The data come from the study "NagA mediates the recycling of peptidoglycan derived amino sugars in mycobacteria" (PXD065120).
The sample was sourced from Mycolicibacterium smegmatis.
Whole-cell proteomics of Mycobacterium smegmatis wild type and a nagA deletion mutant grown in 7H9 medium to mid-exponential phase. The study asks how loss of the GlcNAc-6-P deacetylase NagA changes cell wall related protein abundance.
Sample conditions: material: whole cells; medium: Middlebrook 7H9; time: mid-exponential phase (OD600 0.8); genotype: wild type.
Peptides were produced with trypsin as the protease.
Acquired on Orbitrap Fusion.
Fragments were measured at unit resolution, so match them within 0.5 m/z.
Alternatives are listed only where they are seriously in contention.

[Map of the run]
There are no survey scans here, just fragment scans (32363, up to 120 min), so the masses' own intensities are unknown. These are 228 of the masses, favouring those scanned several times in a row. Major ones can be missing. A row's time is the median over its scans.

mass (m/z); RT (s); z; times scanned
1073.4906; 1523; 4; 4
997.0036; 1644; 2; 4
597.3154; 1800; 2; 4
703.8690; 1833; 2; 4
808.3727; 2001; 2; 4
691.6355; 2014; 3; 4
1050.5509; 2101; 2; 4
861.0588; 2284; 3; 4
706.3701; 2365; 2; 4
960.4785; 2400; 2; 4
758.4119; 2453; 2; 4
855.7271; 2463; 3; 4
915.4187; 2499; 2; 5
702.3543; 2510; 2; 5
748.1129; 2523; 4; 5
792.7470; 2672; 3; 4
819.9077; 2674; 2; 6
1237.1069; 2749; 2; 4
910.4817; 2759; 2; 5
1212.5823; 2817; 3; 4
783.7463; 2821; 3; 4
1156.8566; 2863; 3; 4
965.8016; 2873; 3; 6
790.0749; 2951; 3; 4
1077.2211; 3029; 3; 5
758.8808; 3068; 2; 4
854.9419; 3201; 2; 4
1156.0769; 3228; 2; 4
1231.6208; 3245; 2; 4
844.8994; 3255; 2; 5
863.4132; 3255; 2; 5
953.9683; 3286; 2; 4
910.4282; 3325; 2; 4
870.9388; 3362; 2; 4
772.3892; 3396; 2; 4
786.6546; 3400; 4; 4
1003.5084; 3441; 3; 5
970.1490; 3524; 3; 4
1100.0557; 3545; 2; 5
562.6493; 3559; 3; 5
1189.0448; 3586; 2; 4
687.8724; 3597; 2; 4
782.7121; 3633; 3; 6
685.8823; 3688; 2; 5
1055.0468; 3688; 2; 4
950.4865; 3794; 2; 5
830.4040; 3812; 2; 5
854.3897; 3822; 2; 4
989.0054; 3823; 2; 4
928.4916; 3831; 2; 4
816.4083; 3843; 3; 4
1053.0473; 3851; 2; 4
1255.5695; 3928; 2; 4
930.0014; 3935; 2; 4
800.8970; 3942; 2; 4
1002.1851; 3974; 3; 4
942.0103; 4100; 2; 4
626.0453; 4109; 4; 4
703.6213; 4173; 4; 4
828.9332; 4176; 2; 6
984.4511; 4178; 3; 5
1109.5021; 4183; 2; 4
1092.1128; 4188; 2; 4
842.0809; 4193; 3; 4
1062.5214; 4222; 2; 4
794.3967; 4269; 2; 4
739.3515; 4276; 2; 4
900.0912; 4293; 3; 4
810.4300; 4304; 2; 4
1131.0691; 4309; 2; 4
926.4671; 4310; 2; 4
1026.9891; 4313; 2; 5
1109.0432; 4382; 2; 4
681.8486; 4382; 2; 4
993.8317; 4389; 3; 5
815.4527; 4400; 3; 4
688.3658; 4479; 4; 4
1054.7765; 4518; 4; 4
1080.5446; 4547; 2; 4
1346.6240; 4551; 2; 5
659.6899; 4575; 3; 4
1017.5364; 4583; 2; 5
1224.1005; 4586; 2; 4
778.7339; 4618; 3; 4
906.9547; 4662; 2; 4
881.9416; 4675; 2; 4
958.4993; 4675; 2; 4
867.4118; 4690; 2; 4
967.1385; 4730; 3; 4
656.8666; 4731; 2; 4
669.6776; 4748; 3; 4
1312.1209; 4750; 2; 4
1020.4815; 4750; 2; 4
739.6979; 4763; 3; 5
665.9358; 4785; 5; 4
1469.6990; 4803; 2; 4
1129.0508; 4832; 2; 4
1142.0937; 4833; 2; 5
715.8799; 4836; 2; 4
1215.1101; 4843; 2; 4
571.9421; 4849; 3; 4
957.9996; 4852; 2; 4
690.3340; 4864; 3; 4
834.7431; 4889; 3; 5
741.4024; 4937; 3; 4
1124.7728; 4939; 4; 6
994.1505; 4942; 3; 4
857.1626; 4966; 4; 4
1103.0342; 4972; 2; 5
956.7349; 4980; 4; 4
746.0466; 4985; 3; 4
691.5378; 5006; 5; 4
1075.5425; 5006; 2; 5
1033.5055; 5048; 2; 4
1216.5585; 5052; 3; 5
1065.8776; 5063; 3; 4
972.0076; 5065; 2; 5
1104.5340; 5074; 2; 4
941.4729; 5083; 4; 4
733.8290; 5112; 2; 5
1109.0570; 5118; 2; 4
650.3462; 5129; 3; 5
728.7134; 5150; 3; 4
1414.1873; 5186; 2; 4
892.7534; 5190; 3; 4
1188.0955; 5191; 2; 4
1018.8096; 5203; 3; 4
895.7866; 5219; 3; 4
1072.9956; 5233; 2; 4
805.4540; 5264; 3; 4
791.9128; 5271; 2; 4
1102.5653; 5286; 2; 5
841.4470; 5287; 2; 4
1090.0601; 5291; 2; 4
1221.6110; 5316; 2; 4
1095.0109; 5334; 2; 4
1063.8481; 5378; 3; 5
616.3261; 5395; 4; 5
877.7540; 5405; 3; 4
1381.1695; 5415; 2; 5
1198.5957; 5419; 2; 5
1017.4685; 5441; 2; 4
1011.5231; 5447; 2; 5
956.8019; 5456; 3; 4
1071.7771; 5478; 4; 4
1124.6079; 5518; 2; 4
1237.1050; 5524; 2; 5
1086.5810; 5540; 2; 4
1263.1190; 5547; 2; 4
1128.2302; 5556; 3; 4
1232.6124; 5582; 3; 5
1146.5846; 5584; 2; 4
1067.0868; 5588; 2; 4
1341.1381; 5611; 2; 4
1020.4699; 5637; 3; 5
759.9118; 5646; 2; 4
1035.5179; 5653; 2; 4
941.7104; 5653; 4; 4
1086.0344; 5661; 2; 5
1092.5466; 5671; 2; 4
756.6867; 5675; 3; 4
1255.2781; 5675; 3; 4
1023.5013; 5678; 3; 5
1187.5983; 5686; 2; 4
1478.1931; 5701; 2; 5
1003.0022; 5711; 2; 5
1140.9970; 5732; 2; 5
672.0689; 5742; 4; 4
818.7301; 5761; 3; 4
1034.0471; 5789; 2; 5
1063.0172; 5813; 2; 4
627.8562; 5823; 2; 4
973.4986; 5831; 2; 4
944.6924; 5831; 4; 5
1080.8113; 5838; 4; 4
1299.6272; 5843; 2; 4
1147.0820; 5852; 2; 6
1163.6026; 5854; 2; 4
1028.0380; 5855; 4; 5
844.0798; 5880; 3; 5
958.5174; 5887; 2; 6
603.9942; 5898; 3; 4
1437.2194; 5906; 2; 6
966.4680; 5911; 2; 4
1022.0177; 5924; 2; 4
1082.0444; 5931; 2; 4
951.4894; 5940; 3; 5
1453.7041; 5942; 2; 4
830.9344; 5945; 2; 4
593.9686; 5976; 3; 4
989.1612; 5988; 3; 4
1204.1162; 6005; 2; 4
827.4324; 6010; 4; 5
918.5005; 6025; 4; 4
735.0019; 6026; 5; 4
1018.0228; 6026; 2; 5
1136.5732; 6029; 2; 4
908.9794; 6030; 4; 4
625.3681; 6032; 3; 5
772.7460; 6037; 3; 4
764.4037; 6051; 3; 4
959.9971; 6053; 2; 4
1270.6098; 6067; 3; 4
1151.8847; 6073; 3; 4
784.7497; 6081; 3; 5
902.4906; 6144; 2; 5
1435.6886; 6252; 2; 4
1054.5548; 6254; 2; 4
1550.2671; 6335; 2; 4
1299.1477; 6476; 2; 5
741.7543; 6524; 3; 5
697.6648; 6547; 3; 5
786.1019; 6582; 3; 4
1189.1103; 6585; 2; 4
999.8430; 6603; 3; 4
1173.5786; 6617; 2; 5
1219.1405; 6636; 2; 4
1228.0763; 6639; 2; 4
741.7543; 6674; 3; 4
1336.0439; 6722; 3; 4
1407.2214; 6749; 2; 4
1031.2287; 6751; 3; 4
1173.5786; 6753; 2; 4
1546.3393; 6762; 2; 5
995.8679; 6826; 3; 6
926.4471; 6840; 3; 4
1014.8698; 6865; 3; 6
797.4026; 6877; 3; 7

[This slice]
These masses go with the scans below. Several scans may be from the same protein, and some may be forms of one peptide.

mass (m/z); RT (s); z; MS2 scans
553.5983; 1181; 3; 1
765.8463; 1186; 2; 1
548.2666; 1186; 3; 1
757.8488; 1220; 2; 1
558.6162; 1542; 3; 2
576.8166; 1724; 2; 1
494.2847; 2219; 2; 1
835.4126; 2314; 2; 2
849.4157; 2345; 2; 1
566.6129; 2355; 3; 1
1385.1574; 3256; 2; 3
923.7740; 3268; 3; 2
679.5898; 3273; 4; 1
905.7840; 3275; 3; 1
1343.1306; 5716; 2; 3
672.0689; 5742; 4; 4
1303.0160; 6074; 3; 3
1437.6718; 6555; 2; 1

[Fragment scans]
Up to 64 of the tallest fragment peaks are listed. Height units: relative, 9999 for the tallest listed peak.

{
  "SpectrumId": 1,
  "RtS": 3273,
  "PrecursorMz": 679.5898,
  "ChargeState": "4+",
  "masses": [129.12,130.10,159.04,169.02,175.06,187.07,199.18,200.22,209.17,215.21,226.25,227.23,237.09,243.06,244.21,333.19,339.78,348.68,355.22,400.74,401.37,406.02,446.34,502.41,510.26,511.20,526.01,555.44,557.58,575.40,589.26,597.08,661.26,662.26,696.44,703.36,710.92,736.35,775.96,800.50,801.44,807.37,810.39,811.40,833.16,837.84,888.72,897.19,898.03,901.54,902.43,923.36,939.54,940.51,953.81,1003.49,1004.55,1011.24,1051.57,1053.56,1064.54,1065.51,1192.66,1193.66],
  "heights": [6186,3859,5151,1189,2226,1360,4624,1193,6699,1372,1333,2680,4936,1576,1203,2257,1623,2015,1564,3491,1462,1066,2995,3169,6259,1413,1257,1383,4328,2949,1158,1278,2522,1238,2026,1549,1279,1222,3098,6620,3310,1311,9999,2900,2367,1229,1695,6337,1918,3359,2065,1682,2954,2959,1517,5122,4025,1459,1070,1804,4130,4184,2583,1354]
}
Proposed peptide: HVGTDWNIEIDDKKYTPQEISAR (firm)
From: Chaperone protein DnaK (dnaK, A0QQC8)
Annotation:
y1	175.06
y3	333.19
y4	446.34
y5	575.40
y6	703.36
y7	800.50
y7^2+	400.74
y8	901.54
y9	1064.54
y10	1192.66
y10^2+	597.08
y11^2+	661.26
y13^2+	775.96
y14^3+	555.44
y15^2+	897.19
y16^2+	953.81
y18^3+	736.35
b2	237.09
b5	510.26
b6	696.44
b6^2+	348.68
b7	810.39
b7^2+	406.02
b8	923.36
a2	209.17
imm. W	159.04
b5 isotope	511.20
y7 isotope	801.44
b7 isotope	811.40
y8 isotope	902.43
y10 isotope	1193.66

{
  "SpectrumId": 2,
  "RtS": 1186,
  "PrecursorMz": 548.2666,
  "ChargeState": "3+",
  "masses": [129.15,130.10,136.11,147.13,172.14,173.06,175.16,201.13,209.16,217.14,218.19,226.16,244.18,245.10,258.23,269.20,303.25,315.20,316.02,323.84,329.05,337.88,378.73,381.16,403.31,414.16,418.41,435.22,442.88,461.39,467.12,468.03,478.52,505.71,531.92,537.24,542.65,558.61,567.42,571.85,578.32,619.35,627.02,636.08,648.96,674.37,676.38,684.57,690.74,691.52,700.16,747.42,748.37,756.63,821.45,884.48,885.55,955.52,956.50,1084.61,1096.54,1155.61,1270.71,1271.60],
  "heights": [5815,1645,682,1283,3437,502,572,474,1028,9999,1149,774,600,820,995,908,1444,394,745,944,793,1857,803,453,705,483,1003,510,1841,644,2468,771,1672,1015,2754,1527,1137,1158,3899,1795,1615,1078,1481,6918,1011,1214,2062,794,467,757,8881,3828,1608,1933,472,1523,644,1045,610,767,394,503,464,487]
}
Proposed peptide: MIKDAEAHAEEDRK (firm)
From: Chaperone protein DnaK (dnaK, A0QQC8)
Annotation:
y1	147.13
y2	303.25
y5	676.38
y6	747.42
y7	884.48
y7^2+	442.88
y8	955.52
y8^2+	478.52
y9	1084.61
y10	1155.61
y10^2+	578.32
y11	1270.71
y11^2+	636.08
y12^2+	700.16
y12^3+	467.12
y13^2+	756.63
b2	245.10
b10	1096.54
y1-18	129.15
y11-18^2+	627.02
a2	217.14
y6 isotope	748.37
y7 isotope	885.55
y8 isotope	956.50

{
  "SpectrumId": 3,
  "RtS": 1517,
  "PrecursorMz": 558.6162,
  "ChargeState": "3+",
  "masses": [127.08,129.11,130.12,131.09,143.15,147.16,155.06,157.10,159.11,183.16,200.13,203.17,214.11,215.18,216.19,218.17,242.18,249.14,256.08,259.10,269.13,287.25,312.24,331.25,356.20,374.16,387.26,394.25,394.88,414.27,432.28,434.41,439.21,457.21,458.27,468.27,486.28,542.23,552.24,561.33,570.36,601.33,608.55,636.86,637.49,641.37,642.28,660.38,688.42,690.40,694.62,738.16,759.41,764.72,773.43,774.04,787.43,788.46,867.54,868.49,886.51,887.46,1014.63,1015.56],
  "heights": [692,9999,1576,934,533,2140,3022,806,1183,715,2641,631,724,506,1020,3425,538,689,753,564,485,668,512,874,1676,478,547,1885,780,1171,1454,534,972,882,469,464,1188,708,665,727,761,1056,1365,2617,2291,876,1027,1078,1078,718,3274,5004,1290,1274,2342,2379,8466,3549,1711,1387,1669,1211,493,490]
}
Proposed peptide: GAASDGGGSKVPEETLAK (firm)
From: Chaperone protein DnaK (dnaK, A0QQC8)
Annotation:
y1	147.16
y2	218.17
y3	331.25
y4	432.28
y5	561.33
y6	690.40
y7	787.43
y7^2+	394.25
y8	886.51
y9	1014.63
y12^2+	608.55
y13^2+	636.86
y14^2+	694.62
y15^2+	738.16
y16^2+	773.43
b2	129.11
b3	200.13
b4	287.25
b9	660.38
y4-18	414.27
b4-18	269.13
b9-18	642.28
a5	374.16
b17^2+ or y16-18^2+	764.72
y7 isotope	788.46

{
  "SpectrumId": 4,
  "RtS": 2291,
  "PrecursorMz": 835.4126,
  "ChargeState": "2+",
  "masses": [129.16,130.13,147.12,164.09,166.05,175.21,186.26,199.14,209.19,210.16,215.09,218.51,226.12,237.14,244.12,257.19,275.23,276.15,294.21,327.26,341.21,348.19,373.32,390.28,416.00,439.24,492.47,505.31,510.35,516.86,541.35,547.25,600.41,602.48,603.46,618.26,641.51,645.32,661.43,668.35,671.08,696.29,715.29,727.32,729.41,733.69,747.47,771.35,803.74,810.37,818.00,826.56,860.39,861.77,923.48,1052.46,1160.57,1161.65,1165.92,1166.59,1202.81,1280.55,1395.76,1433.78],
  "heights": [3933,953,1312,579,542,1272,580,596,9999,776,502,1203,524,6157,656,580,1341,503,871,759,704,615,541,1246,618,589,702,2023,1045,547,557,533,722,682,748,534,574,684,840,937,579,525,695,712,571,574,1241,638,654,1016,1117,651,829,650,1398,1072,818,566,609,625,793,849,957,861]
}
Relative to scan 1, this peptide measures about 1045.52 Da lighter. Recurring here: that scan's b2, b5, b6, b7 and b8. Shifted by that mass: that scan's y10 to 147.12 (y1 here).
Proposed peptide: HVGTDWNIEIDDKK (firm)
From: Chaperone protein DnaK (dnaK, A0QQC8)
Annotation:
y1	147.12
y2	275.23
y3	390.28
y4	505.31
y5	618.26
y6	747.47
y7	860.39
y9	1160.57
y12	1433.78
b2	237.14
b3	294.21
b5	510.35
b6	696.29
b7	810.37
b8	923.48
b9	1052.46
b11	1280.55
b12	1395.76
y1-18	129.16
y2-18	257.19
y3-17	373.32
y5-18	600.41
y6-18	729.41
a2	209.19
a6	668.35
parent-18^2+	826.56
y9 isotope	1161.65

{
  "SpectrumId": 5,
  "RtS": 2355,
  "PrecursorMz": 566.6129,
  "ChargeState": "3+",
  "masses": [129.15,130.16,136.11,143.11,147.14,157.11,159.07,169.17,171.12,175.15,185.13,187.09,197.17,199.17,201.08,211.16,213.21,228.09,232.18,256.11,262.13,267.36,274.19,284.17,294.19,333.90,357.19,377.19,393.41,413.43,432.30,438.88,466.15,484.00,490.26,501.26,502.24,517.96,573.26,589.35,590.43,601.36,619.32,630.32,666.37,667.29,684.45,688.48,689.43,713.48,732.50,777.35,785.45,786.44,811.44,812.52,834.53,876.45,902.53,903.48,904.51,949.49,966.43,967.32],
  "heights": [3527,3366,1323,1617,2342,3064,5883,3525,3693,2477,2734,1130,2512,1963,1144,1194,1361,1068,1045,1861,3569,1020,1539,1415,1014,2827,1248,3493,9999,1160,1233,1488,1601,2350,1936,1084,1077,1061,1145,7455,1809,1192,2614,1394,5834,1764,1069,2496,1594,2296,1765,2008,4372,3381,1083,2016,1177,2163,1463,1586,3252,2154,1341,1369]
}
Proposed peptide: RHVGTDWNIEIDDK (firm)
From: Chaperone protein DnaK (dnaK, A0QQC8)
Annotation:
y1	147.14
y2	262.13
y3	377.19
y4	490.26
y5	619.32
y6	732.50
b2	294.19
b3	393.41
b3^2+	197.17
b6	666.37
b6^2+	333.90
b8	966.43
b8^2+	484.00
b4-18	432.30
a1 or y1-18	129.15
imm. W	159.07
b6 isotope	667.29

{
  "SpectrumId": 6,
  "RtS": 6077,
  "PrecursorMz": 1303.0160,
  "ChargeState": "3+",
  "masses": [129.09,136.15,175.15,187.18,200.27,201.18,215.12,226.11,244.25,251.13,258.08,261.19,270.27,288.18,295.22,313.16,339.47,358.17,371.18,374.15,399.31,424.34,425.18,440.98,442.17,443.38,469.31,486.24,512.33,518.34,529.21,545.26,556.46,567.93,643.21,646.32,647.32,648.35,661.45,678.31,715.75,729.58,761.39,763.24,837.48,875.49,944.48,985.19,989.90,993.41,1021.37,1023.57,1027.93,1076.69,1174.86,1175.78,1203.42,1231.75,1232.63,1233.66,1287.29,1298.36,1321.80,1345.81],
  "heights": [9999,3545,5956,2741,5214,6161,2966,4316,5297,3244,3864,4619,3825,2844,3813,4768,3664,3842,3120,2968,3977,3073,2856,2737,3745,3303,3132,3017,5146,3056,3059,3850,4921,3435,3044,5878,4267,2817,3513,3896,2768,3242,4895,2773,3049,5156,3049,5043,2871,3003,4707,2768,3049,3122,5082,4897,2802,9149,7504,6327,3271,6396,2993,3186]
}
Proposed peptide: AKIELSSSQSTSINLPYITVDADKNPLFLDEQLTR (good)
From: Chaperone protein DnaK (dnaK, A0QQC8)
Annotation:
y1	175.15
y5	646.32
y6	761.39
y8	1021.37
y10	1231.75
y11	1345.81
y20^2+	1174.86
b2	200.27
b3	313.16
b4	442.17
b7	729.58
b9	944.48
imm. Y	136.15
y10 isotope	1232.63

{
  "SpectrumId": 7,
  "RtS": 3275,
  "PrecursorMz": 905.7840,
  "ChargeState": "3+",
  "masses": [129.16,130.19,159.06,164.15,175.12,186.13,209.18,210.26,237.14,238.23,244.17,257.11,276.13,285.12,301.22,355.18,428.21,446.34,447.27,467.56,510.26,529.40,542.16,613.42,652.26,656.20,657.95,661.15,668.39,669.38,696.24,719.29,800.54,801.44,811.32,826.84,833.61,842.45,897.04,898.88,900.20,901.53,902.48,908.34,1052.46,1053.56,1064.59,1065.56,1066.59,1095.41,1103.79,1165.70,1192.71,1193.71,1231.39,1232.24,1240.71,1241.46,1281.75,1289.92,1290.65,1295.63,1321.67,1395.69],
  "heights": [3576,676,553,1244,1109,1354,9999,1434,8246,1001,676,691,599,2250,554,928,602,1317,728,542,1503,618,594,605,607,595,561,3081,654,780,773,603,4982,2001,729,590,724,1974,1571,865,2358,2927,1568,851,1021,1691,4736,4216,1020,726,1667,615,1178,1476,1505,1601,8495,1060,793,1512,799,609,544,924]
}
Same neutral mass as scan 1, at another charge and at about the same time. The peaks in common include scan 1's y1, y4, y7, y8, y9, y10, y11^2+ and y15^2+.
Proposed peptide: HVGTDWNIEIDDKKYTPQEISAR (firm)
From: Chaperone protein DnaK (dnaK, A0QQC8)
Annotation:
y1	175.12
y4	446.34
y7	800.54
y8	901.53
y9	1064.59
y10	1192.71
y11^2+	661.15
y15^2+	897.04
y18^2+	1103.79
y22^2+	1289.92
b2	237.14
b5	510.26
b6	696.24
b9	1052.46
b10	1165.70
b12	1395.69
b15^2+	908.34
y21-18^2+	1231.39
b3-18	276.13
a2	209.18
parent-18^3+	900.20
imm. W	159.06
y7 isotope	801.44
y8 isotope	902.48

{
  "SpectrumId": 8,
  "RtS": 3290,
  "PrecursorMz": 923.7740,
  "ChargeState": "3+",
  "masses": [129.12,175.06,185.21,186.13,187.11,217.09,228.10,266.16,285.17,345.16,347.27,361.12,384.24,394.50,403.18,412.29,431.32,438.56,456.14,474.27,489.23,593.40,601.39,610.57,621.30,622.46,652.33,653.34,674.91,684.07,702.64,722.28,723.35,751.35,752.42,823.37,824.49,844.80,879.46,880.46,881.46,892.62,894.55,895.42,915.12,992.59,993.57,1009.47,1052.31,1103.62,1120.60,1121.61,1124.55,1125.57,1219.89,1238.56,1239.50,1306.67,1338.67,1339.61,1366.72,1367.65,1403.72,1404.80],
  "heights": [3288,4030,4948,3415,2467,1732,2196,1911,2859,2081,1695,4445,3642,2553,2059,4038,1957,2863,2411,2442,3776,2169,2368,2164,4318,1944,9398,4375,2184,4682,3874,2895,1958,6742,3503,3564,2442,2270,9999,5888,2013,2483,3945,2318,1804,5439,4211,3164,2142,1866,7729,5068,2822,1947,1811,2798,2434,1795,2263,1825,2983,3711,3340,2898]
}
Proposed peptide: RSETFTTADDNQPSVQIQVYQGER (firm)
From: Chaperone protein DnaK (dnaK, A0QQC8)
Annotation:
y1	175.06
y3	361.12
y4	489.23
y5	652.33
y6	751.35
y7	879.46
y8	992.59
y9	1120.60
y10^2+	610.57
y11	1306.67
y12	1403.72
y12^2+	702.64
b4	474.27
b5	621.30
b6	722.28
b7	823.37
b7^2+	412.29
b8	894.55
b9	1009.47
b10	1124.55
b11	1238.56
b12	1366.72
b12^2+	684.07
y9-17	1103.62
b4-18	456.14
b12-18^2+	674.91
a1	129.12
a3	345.16
b5 isotope	622.46
y5 isotope	653.34
y6 isotope	752.42
b7 isotope	824.49
y7 isotope	880.46
b8 isotope	895.42
y8 isotope	993.57
y9 isotope	1121.61
b10 isotope	1125.57
b11 isotope	1239.50
y12 isotope	1404.80

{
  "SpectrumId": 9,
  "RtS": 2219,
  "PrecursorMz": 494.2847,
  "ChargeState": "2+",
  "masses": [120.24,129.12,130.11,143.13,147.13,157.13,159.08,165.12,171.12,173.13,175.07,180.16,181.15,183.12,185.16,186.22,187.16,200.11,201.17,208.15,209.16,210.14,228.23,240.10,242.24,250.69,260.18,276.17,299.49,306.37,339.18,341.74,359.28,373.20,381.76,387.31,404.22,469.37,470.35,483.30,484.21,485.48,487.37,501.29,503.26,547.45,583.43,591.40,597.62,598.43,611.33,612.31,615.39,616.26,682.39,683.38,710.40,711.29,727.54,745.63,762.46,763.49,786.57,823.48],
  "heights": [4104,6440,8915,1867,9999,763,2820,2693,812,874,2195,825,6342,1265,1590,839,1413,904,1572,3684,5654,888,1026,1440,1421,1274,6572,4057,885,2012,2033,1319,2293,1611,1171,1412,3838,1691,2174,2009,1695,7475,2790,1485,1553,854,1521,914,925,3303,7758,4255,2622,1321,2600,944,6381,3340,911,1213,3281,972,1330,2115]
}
Proposed peptide: QPFQQVIK (firm)
From: Chaperone protein DnaK (dnaK, A0QQC8)
Annotation:
y1	147.13
y2	260.18
y3	359.28
y4	487.37
y5	615.39
y6	762.46
y6^2+	381.76
b3	373.20
b4	501.29
y1-18	129.12
y2-18	242.24
y4-17	470.35
b2-18	208.15
b2-17	209.16
b4-18	483.30
b5-18	611.33
b6-18	710.40
b7-18	823.48
parent-18^2+	485.48
imm. F	120.24
y5 isotope	616.26
b6-18 isotope	711.29
y6 isotope	763.49

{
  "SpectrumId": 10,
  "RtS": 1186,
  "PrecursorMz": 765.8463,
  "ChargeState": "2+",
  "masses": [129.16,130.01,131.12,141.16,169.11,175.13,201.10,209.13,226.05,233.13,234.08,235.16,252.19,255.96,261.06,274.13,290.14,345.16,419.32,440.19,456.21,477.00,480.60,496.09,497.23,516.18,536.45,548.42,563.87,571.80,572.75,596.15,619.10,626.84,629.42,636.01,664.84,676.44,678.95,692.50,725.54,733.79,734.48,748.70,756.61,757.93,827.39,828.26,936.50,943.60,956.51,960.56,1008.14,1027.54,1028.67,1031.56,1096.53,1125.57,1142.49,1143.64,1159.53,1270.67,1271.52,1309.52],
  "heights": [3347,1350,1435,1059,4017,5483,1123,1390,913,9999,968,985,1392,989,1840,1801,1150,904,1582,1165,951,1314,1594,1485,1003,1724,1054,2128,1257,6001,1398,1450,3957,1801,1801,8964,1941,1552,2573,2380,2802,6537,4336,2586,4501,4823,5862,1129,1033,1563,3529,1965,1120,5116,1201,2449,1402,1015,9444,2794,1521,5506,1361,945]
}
Proposed peptide: M(+15.99)IKDAEAHAEEDR (firm)
From: Chaperone protein DnaK (dnaK, A0QQC8)
Annotation:
y1	175.13
y2	290.14
y3	419.32
y4	548.42
y5	619.10
y7	827.39
y8	956.51
y9	1027.54
y10	1142.49
y10^2+	571.80
y11	1270.67
y11^2+	636.01
y12^2+	692.50
b2	261.06
y10-17	1125.57
a2	233.13
y7 isotope	828.26
y9 isotope	1028.67
y10 isotope	1143.64
y11 isotope	1271.52

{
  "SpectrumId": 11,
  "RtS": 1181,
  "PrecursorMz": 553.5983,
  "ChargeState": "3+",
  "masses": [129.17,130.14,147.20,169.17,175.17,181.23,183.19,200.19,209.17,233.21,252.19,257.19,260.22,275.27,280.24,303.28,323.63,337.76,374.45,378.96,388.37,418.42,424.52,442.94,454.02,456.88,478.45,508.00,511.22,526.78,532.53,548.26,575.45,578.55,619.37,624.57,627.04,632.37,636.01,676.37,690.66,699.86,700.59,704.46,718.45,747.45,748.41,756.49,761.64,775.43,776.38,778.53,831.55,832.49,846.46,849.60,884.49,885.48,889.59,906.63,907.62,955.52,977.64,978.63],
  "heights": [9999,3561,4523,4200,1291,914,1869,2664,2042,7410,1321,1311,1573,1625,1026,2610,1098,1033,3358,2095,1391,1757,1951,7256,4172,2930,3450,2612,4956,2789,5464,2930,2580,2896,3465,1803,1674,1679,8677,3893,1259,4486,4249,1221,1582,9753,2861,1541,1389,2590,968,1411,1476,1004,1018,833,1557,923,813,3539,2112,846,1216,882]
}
Relative to scan 2, the neutral mass is about 16.00 Da heavier. The peaks in common include scan 2's y7, y7^2+, y8, y8^2+, y10^2+, y11^2+, y12^2+ and y13^2+.
Proposed peptide: M(+15.99)IKDAEAHAEEDRK (firm)
From: Chaperone protein DnaK (dnaK, A0QQC8)
Annotation:
y1	147.20
y2	303.28
y3	418.42
y5	676.37
y6	747.45
y6^2+	374.45
y7	884.49
y7^2+	442.94
y8	955.52
y8^2+	478.45
y10^2+	578.55
y11^2+	636.01
y11^3+	424.52
y12^2+	699.86
y13^2+	756.49
b5	575.45
b6	704.46
b7	775.43
b7^2+	388.37
b8^2+	456.88
y1-18	129.17
a2	233.21
y6 isotope	748.41
b7 isotope	776.38
y7 isotope	885.48

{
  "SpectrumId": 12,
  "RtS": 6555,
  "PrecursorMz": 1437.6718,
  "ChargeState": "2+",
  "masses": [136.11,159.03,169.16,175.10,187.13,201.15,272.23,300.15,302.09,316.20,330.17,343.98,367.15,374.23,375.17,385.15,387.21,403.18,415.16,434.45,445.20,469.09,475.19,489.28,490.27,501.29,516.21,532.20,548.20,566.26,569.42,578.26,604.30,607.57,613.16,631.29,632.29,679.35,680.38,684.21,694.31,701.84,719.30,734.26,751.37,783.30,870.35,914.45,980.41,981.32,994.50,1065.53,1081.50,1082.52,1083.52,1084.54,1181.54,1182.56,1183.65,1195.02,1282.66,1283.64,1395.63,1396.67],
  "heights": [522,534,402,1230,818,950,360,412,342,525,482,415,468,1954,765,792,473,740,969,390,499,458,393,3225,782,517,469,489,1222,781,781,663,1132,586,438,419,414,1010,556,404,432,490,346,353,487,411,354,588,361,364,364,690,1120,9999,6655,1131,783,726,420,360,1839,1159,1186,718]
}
Proposed peptide: DAESYLGEDITDAVITVPAYFN(+0.98)DAQR (good) / DAESYLGEDITDAVITVPAYFNDAQ(+0.98)R (speculative)
The site of the modification is ambiguous.
From: Chaperone protein DnaK (dnaK, A0QQC8)
Annotation for the first candidate:
y1	175.10
y3	374.23
y4	489.28
y5	604.30
y6	751.37
y7	914.45
y9	1082.52
y10	1181.54
y11	1282.66
y12	1395.63
b2	187.13
b3	316.20
b4	403.18
b5	566.26
b6	679.35
b9	980.41
y6-17	734.26
b2-18	169.16
b4-18	385.15
b5-18	548.20
b7-17	719.30
a2	159.03
imm. Y	136.11
y4 isotope	490.27
b6 isotope	680.38
y9 isotope	1083.52
y10 isotope	1182.56
y11 isotope	1283.64
y12 isotope	1396.67

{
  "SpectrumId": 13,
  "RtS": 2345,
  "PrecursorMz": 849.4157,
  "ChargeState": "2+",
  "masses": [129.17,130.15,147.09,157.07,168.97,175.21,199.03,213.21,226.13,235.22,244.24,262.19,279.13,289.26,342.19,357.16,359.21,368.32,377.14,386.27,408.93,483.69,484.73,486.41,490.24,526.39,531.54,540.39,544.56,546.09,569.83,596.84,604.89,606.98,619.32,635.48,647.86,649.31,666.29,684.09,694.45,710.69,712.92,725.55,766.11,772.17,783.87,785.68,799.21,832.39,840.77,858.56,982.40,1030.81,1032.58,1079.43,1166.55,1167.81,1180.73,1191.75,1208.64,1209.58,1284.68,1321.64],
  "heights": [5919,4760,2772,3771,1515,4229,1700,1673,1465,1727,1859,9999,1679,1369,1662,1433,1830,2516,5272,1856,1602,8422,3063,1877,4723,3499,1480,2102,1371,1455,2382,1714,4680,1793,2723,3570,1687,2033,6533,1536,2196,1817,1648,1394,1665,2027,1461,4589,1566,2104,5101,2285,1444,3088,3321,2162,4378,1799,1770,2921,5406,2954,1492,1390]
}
The same neutral mass as scan 5, in a different charge state and at about the same time. The peaks in common include scan 5's b6, b8^2+, y1, y2, y3, y4 and y5.
Proposed peptide: RHVGTDWNIEIDDK (firm)
From: Chaperone protein DnaK (dnaK, A0QQC8)
Annotation:
y1	147.09
y2	262.19
y3	377.14
y4	490.24
y5	619.32
y8	1032.58
b6	666.29
b8^2+	483.69
b9	1079.43
b9^2+	540.39
b10	1208.64
b10^2+	604.89
b11	1321.64
y3-18	359.21
b6-17	649.31
a1 or y1-18	129.17
parent-18^2+	840.77
b10 isotope	1209.58

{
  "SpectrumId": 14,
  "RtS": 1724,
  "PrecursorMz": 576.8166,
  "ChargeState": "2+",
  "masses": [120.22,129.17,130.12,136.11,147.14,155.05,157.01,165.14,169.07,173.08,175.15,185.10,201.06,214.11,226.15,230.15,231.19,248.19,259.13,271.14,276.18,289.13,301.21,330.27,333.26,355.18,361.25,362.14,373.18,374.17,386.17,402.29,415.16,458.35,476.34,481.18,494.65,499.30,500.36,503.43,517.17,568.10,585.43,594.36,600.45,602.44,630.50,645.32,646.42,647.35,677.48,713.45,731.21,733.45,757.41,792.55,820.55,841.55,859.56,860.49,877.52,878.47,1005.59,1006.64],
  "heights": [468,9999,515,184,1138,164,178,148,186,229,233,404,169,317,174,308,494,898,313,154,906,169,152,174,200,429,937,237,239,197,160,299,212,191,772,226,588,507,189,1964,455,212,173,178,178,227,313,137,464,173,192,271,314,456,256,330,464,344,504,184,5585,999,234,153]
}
Proposed peptide: FKGSSGIDLTK (firm)
From: Chaperone protein DnaK (dnaK, A0QQC8)
Annotation:
y1	147.14
y3	361.25
y4	476.34
y6	646.42
y7	733.45
y8	820.55
y9	877.52
y10	1005.59
y10^2+	503.43
b2	276.18
b8	792.55
y1-18	129.17
y2-18	230.15
y2-17	231.19
y9-18	859.56
b2-17	259.13
b4-18	402.29
y2 or a2	248.19
y3 isotope	362.14
y6 isotope	647.35
y9 isotope	878.47

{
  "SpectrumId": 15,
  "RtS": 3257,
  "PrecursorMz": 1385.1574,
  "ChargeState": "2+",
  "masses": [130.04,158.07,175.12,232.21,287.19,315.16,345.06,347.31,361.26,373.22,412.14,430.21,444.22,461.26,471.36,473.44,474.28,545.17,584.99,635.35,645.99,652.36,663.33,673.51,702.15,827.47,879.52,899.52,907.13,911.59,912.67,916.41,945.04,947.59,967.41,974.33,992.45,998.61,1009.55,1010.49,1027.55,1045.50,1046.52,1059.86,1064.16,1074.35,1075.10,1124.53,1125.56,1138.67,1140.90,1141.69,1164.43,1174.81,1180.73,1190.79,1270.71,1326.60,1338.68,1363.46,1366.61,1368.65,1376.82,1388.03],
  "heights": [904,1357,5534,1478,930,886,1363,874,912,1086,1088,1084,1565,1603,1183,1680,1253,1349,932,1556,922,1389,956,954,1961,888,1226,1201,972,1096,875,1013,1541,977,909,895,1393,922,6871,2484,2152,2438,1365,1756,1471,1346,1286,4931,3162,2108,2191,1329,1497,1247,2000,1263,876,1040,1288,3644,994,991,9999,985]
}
The same neutral mass as scan 8, at another charge. Shared peaks include scan 8's b4, b9, b10, b12, y1, y3, y5 and y7.
Proposed peptide: RSETFTTADDNQPSVQIQVYQGER (firm)
From: Chaperone protein DnaK (dnaK, A0QQC8)
Annotation:
y1	175.12
y3	361.26
y5	652.36
y7	879.52
b3	373.22
b4	474.28
b9	1009.55
b10	1124.53
b12	1366.61
y2-17	287.19
y5-17	635.35
b9-17	992.45
b9 isotope	1010.49
b10 isotope	1125.56

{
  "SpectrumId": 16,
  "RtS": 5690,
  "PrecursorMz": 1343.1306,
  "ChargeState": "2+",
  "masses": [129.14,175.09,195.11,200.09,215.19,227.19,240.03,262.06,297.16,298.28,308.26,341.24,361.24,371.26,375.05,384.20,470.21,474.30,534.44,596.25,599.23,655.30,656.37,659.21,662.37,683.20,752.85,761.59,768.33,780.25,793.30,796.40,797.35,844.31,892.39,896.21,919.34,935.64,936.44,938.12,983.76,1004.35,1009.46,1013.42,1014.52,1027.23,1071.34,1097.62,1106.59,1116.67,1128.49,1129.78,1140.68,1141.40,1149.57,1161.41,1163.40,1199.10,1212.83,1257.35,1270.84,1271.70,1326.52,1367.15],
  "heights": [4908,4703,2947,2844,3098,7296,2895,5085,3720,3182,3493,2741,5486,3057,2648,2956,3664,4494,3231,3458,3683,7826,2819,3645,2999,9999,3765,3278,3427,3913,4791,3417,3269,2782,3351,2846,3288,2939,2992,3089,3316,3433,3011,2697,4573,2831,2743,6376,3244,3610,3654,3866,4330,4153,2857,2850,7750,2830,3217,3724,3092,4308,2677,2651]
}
Proposed peptide: ATSGDNHLGGDDWDDRIVTWLVDK (good)
From: Chaperone protein DnaK (dnaK, A0QQC8)
Annotation:
y2	262.06
y3	361.24
y4	474.30
y6	761.59
y9	1129.78
y22^2+	1257.35
b7	683.20
b8	796.40
b13	1326.52
b19^2+	1013.42
y1-18	129.14
y16-18^2+	936.44
b10-18	892.39

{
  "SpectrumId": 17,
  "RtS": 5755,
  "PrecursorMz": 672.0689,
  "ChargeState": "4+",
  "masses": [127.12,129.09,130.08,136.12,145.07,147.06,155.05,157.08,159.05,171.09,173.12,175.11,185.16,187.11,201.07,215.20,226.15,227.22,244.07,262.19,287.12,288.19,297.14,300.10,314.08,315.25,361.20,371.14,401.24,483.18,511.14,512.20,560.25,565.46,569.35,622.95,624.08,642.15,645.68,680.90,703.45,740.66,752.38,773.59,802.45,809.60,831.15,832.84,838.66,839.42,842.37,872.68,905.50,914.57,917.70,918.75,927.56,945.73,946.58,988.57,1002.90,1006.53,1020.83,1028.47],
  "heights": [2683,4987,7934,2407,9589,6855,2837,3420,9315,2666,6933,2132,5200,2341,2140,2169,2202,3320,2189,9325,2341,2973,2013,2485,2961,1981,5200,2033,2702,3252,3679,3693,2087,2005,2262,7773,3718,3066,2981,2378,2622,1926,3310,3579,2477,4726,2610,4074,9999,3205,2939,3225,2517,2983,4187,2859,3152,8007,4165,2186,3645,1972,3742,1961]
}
Proposed peptide: ATSGDNHLGGDDWDDRIVTWLVDK (firm)
From: Chaperone protein DnaK (dnaK, A0QQC8)
Annotation:
y1	147.06
y2	262.19
y3	361.20
y9^2+	565.46
y10^2+	622.95
y12^2+	773.59
y13^2+	831.15
y16^2+	945.73
y19^3+	752.38
y21^3+	809.60
y22^3+	838.66
b2	173.12
y1-18	129.09
y2-18	244.07
b2-18	155.05
a2	145.07
imm. W	159.05

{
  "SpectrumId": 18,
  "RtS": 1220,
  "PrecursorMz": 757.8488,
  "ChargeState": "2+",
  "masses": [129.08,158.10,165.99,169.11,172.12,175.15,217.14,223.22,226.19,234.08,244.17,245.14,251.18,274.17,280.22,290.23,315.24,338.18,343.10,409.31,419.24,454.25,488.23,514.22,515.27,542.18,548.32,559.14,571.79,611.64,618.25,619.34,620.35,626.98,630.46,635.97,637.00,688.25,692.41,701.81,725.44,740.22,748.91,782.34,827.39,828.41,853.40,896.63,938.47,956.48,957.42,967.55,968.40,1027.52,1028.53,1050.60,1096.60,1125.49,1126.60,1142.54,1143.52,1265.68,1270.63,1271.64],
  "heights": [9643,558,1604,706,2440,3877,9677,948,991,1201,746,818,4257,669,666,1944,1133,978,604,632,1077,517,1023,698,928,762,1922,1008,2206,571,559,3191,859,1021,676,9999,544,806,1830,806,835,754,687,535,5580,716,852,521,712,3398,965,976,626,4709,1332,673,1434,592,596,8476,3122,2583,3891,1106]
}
Compared with scan 10, the neutral mass is about 16.00 Da lighter. Recurring here: scan 10's y7, y8, y9, y10, y10^2+, y11, y11^2+ and y12^2+. Moved by the same mass: that scan's b2 to 245.14.
Proposed peptide: MIKDAEAHAEEDR (firm)
From: Chaperone protein DnaK (dnaK, A0QQC8)
Annotation:
y1	175.15
y2	290.23
y3	419.24
y4	548.32
y5	619.34
y7	827.39
y8	956.48
y9	1027.52
y9^2+	514.22
y10	1142.54
y10^2+	571.79
y11	1270.63
y11^2+	635.97
y12^2+	692.41
b2	245.14
b4	488.23
b6	688.25
b8	896.63
b9	967.55
b10	1096.60
y1-17	158.10
y8-18	938.47
y10-17	1125.49
y11-18^2+	626.98
b5-17	542.18
a2	217.14
parent-18^2+	748.91
y5 isotope	620.35
y7 isotope	828.41
y8 isotope	957.42
b9 isotope	968.40
y9 isotope	1028.53
y10 isotope	1143.52
y11 isotope	1271.64

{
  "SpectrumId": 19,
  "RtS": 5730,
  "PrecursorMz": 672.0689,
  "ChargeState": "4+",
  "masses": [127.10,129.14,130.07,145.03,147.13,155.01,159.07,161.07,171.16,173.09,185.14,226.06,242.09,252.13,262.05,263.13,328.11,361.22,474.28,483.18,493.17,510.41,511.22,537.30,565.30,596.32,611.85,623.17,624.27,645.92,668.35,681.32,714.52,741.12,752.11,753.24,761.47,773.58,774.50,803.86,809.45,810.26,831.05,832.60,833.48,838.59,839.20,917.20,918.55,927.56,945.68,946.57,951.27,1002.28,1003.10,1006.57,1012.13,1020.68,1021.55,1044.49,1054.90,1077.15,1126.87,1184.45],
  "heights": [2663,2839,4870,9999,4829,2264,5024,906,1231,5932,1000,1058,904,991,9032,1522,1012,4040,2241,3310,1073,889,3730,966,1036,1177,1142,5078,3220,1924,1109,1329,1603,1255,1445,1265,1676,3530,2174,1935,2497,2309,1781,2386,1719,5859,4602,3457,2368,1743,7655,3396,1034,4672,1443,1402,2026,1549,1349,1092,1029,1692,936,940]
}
The same precursor as scan 17 and at about the same time. Shared peaks include scan 17's y2, y3, y9^2+, y10^2+, y12^2+, y13^2+, y16^2+ and y22^3+.
Proposed peptide: ATSGDNHLGGDDWDDRIVTWLVDK (firm)
From: Chaperone protein DnaK (dnaK, A0QQC8)
Annotation:
y1	147.13
y2	262.05
y3	361.22
y4	474.28
y6	761.47
y9^2+	565.30
y10^2+	623.17
y12^2+	773.58
y13^2+	831.05
y15^2+	917.20
y15^3+	611.85
y16^2+	945.68
y17^2+	1002.28
y22^3+	838.59
b2	173.09
y1-18	129.14
b2-18	155.01
b3-18	242.09
a2	145.03
imm. W	159.07

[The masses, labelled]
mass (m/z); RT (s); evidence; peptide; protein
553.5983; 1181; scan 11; M(+15.99)IKDAEAHAEEDRK; dnaK
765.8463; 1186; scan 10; M(+15.99)IKDAEAHAEEDR; dnaK
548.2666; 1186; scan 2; MIKDAEAHAEEDRK; dnaK
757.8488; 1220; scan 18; MIKDAEAHAEEDR; dnaK
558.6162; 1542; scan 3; GAASDGGGSKVPEETLAK; dnaK
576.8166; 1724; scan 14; FKGSSGIDLTK; dnaK
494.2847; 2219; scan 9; QPFQQVIK; dnaK
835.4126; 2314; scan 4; HVGTDWNIEIDDKK; dnaK
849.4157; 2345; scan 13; RHVGTDWNIEIDDK; dnaK
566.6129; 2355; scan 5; RHVGTDWNIEIDDK; dnaK
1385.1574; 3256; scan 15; RSETFTTADDNQPSVQIQVYQGER; dnaK
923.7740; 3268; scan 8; RSETFTTADDNQPSVQIQVYQGER; dnaK
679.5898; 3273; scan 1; HVGTDWNIEIDDKKYTPQEISAR; dnaK
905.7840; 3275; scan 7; HVGTDWNIEIDDKKYTPQEISAR; dnaK
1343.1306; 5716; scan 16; ATSGDNHLGGDDWDDRIVTWLVDK; dnaK
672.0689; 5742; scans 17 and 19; ATSGDNHLGGDDWDDRIVTWLVDK; dnaK
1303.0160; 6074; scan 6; AKIELSSSQSTSINLPYITVDADKNPLFLDEQLTR; dnaK
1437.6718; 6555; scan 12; DAESYLGEDITDAVITVPAYFN(+0.98)DAQR (site uncertain); dnaK

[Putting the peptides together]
- Scans 1, 2, 3, 4, 5, 6, 7, 8, 9, 10, 11, 12, 13, 14, 15, 16, 17, 18 and 19: 12 peptides of Chaperone protein DnaK (dnaK, A0QQC8). These scans cover residues 71-94, 102-127, 192-226, 241-275, 291-298, 396-419, 489-502 and 529-546 of its 622 residues.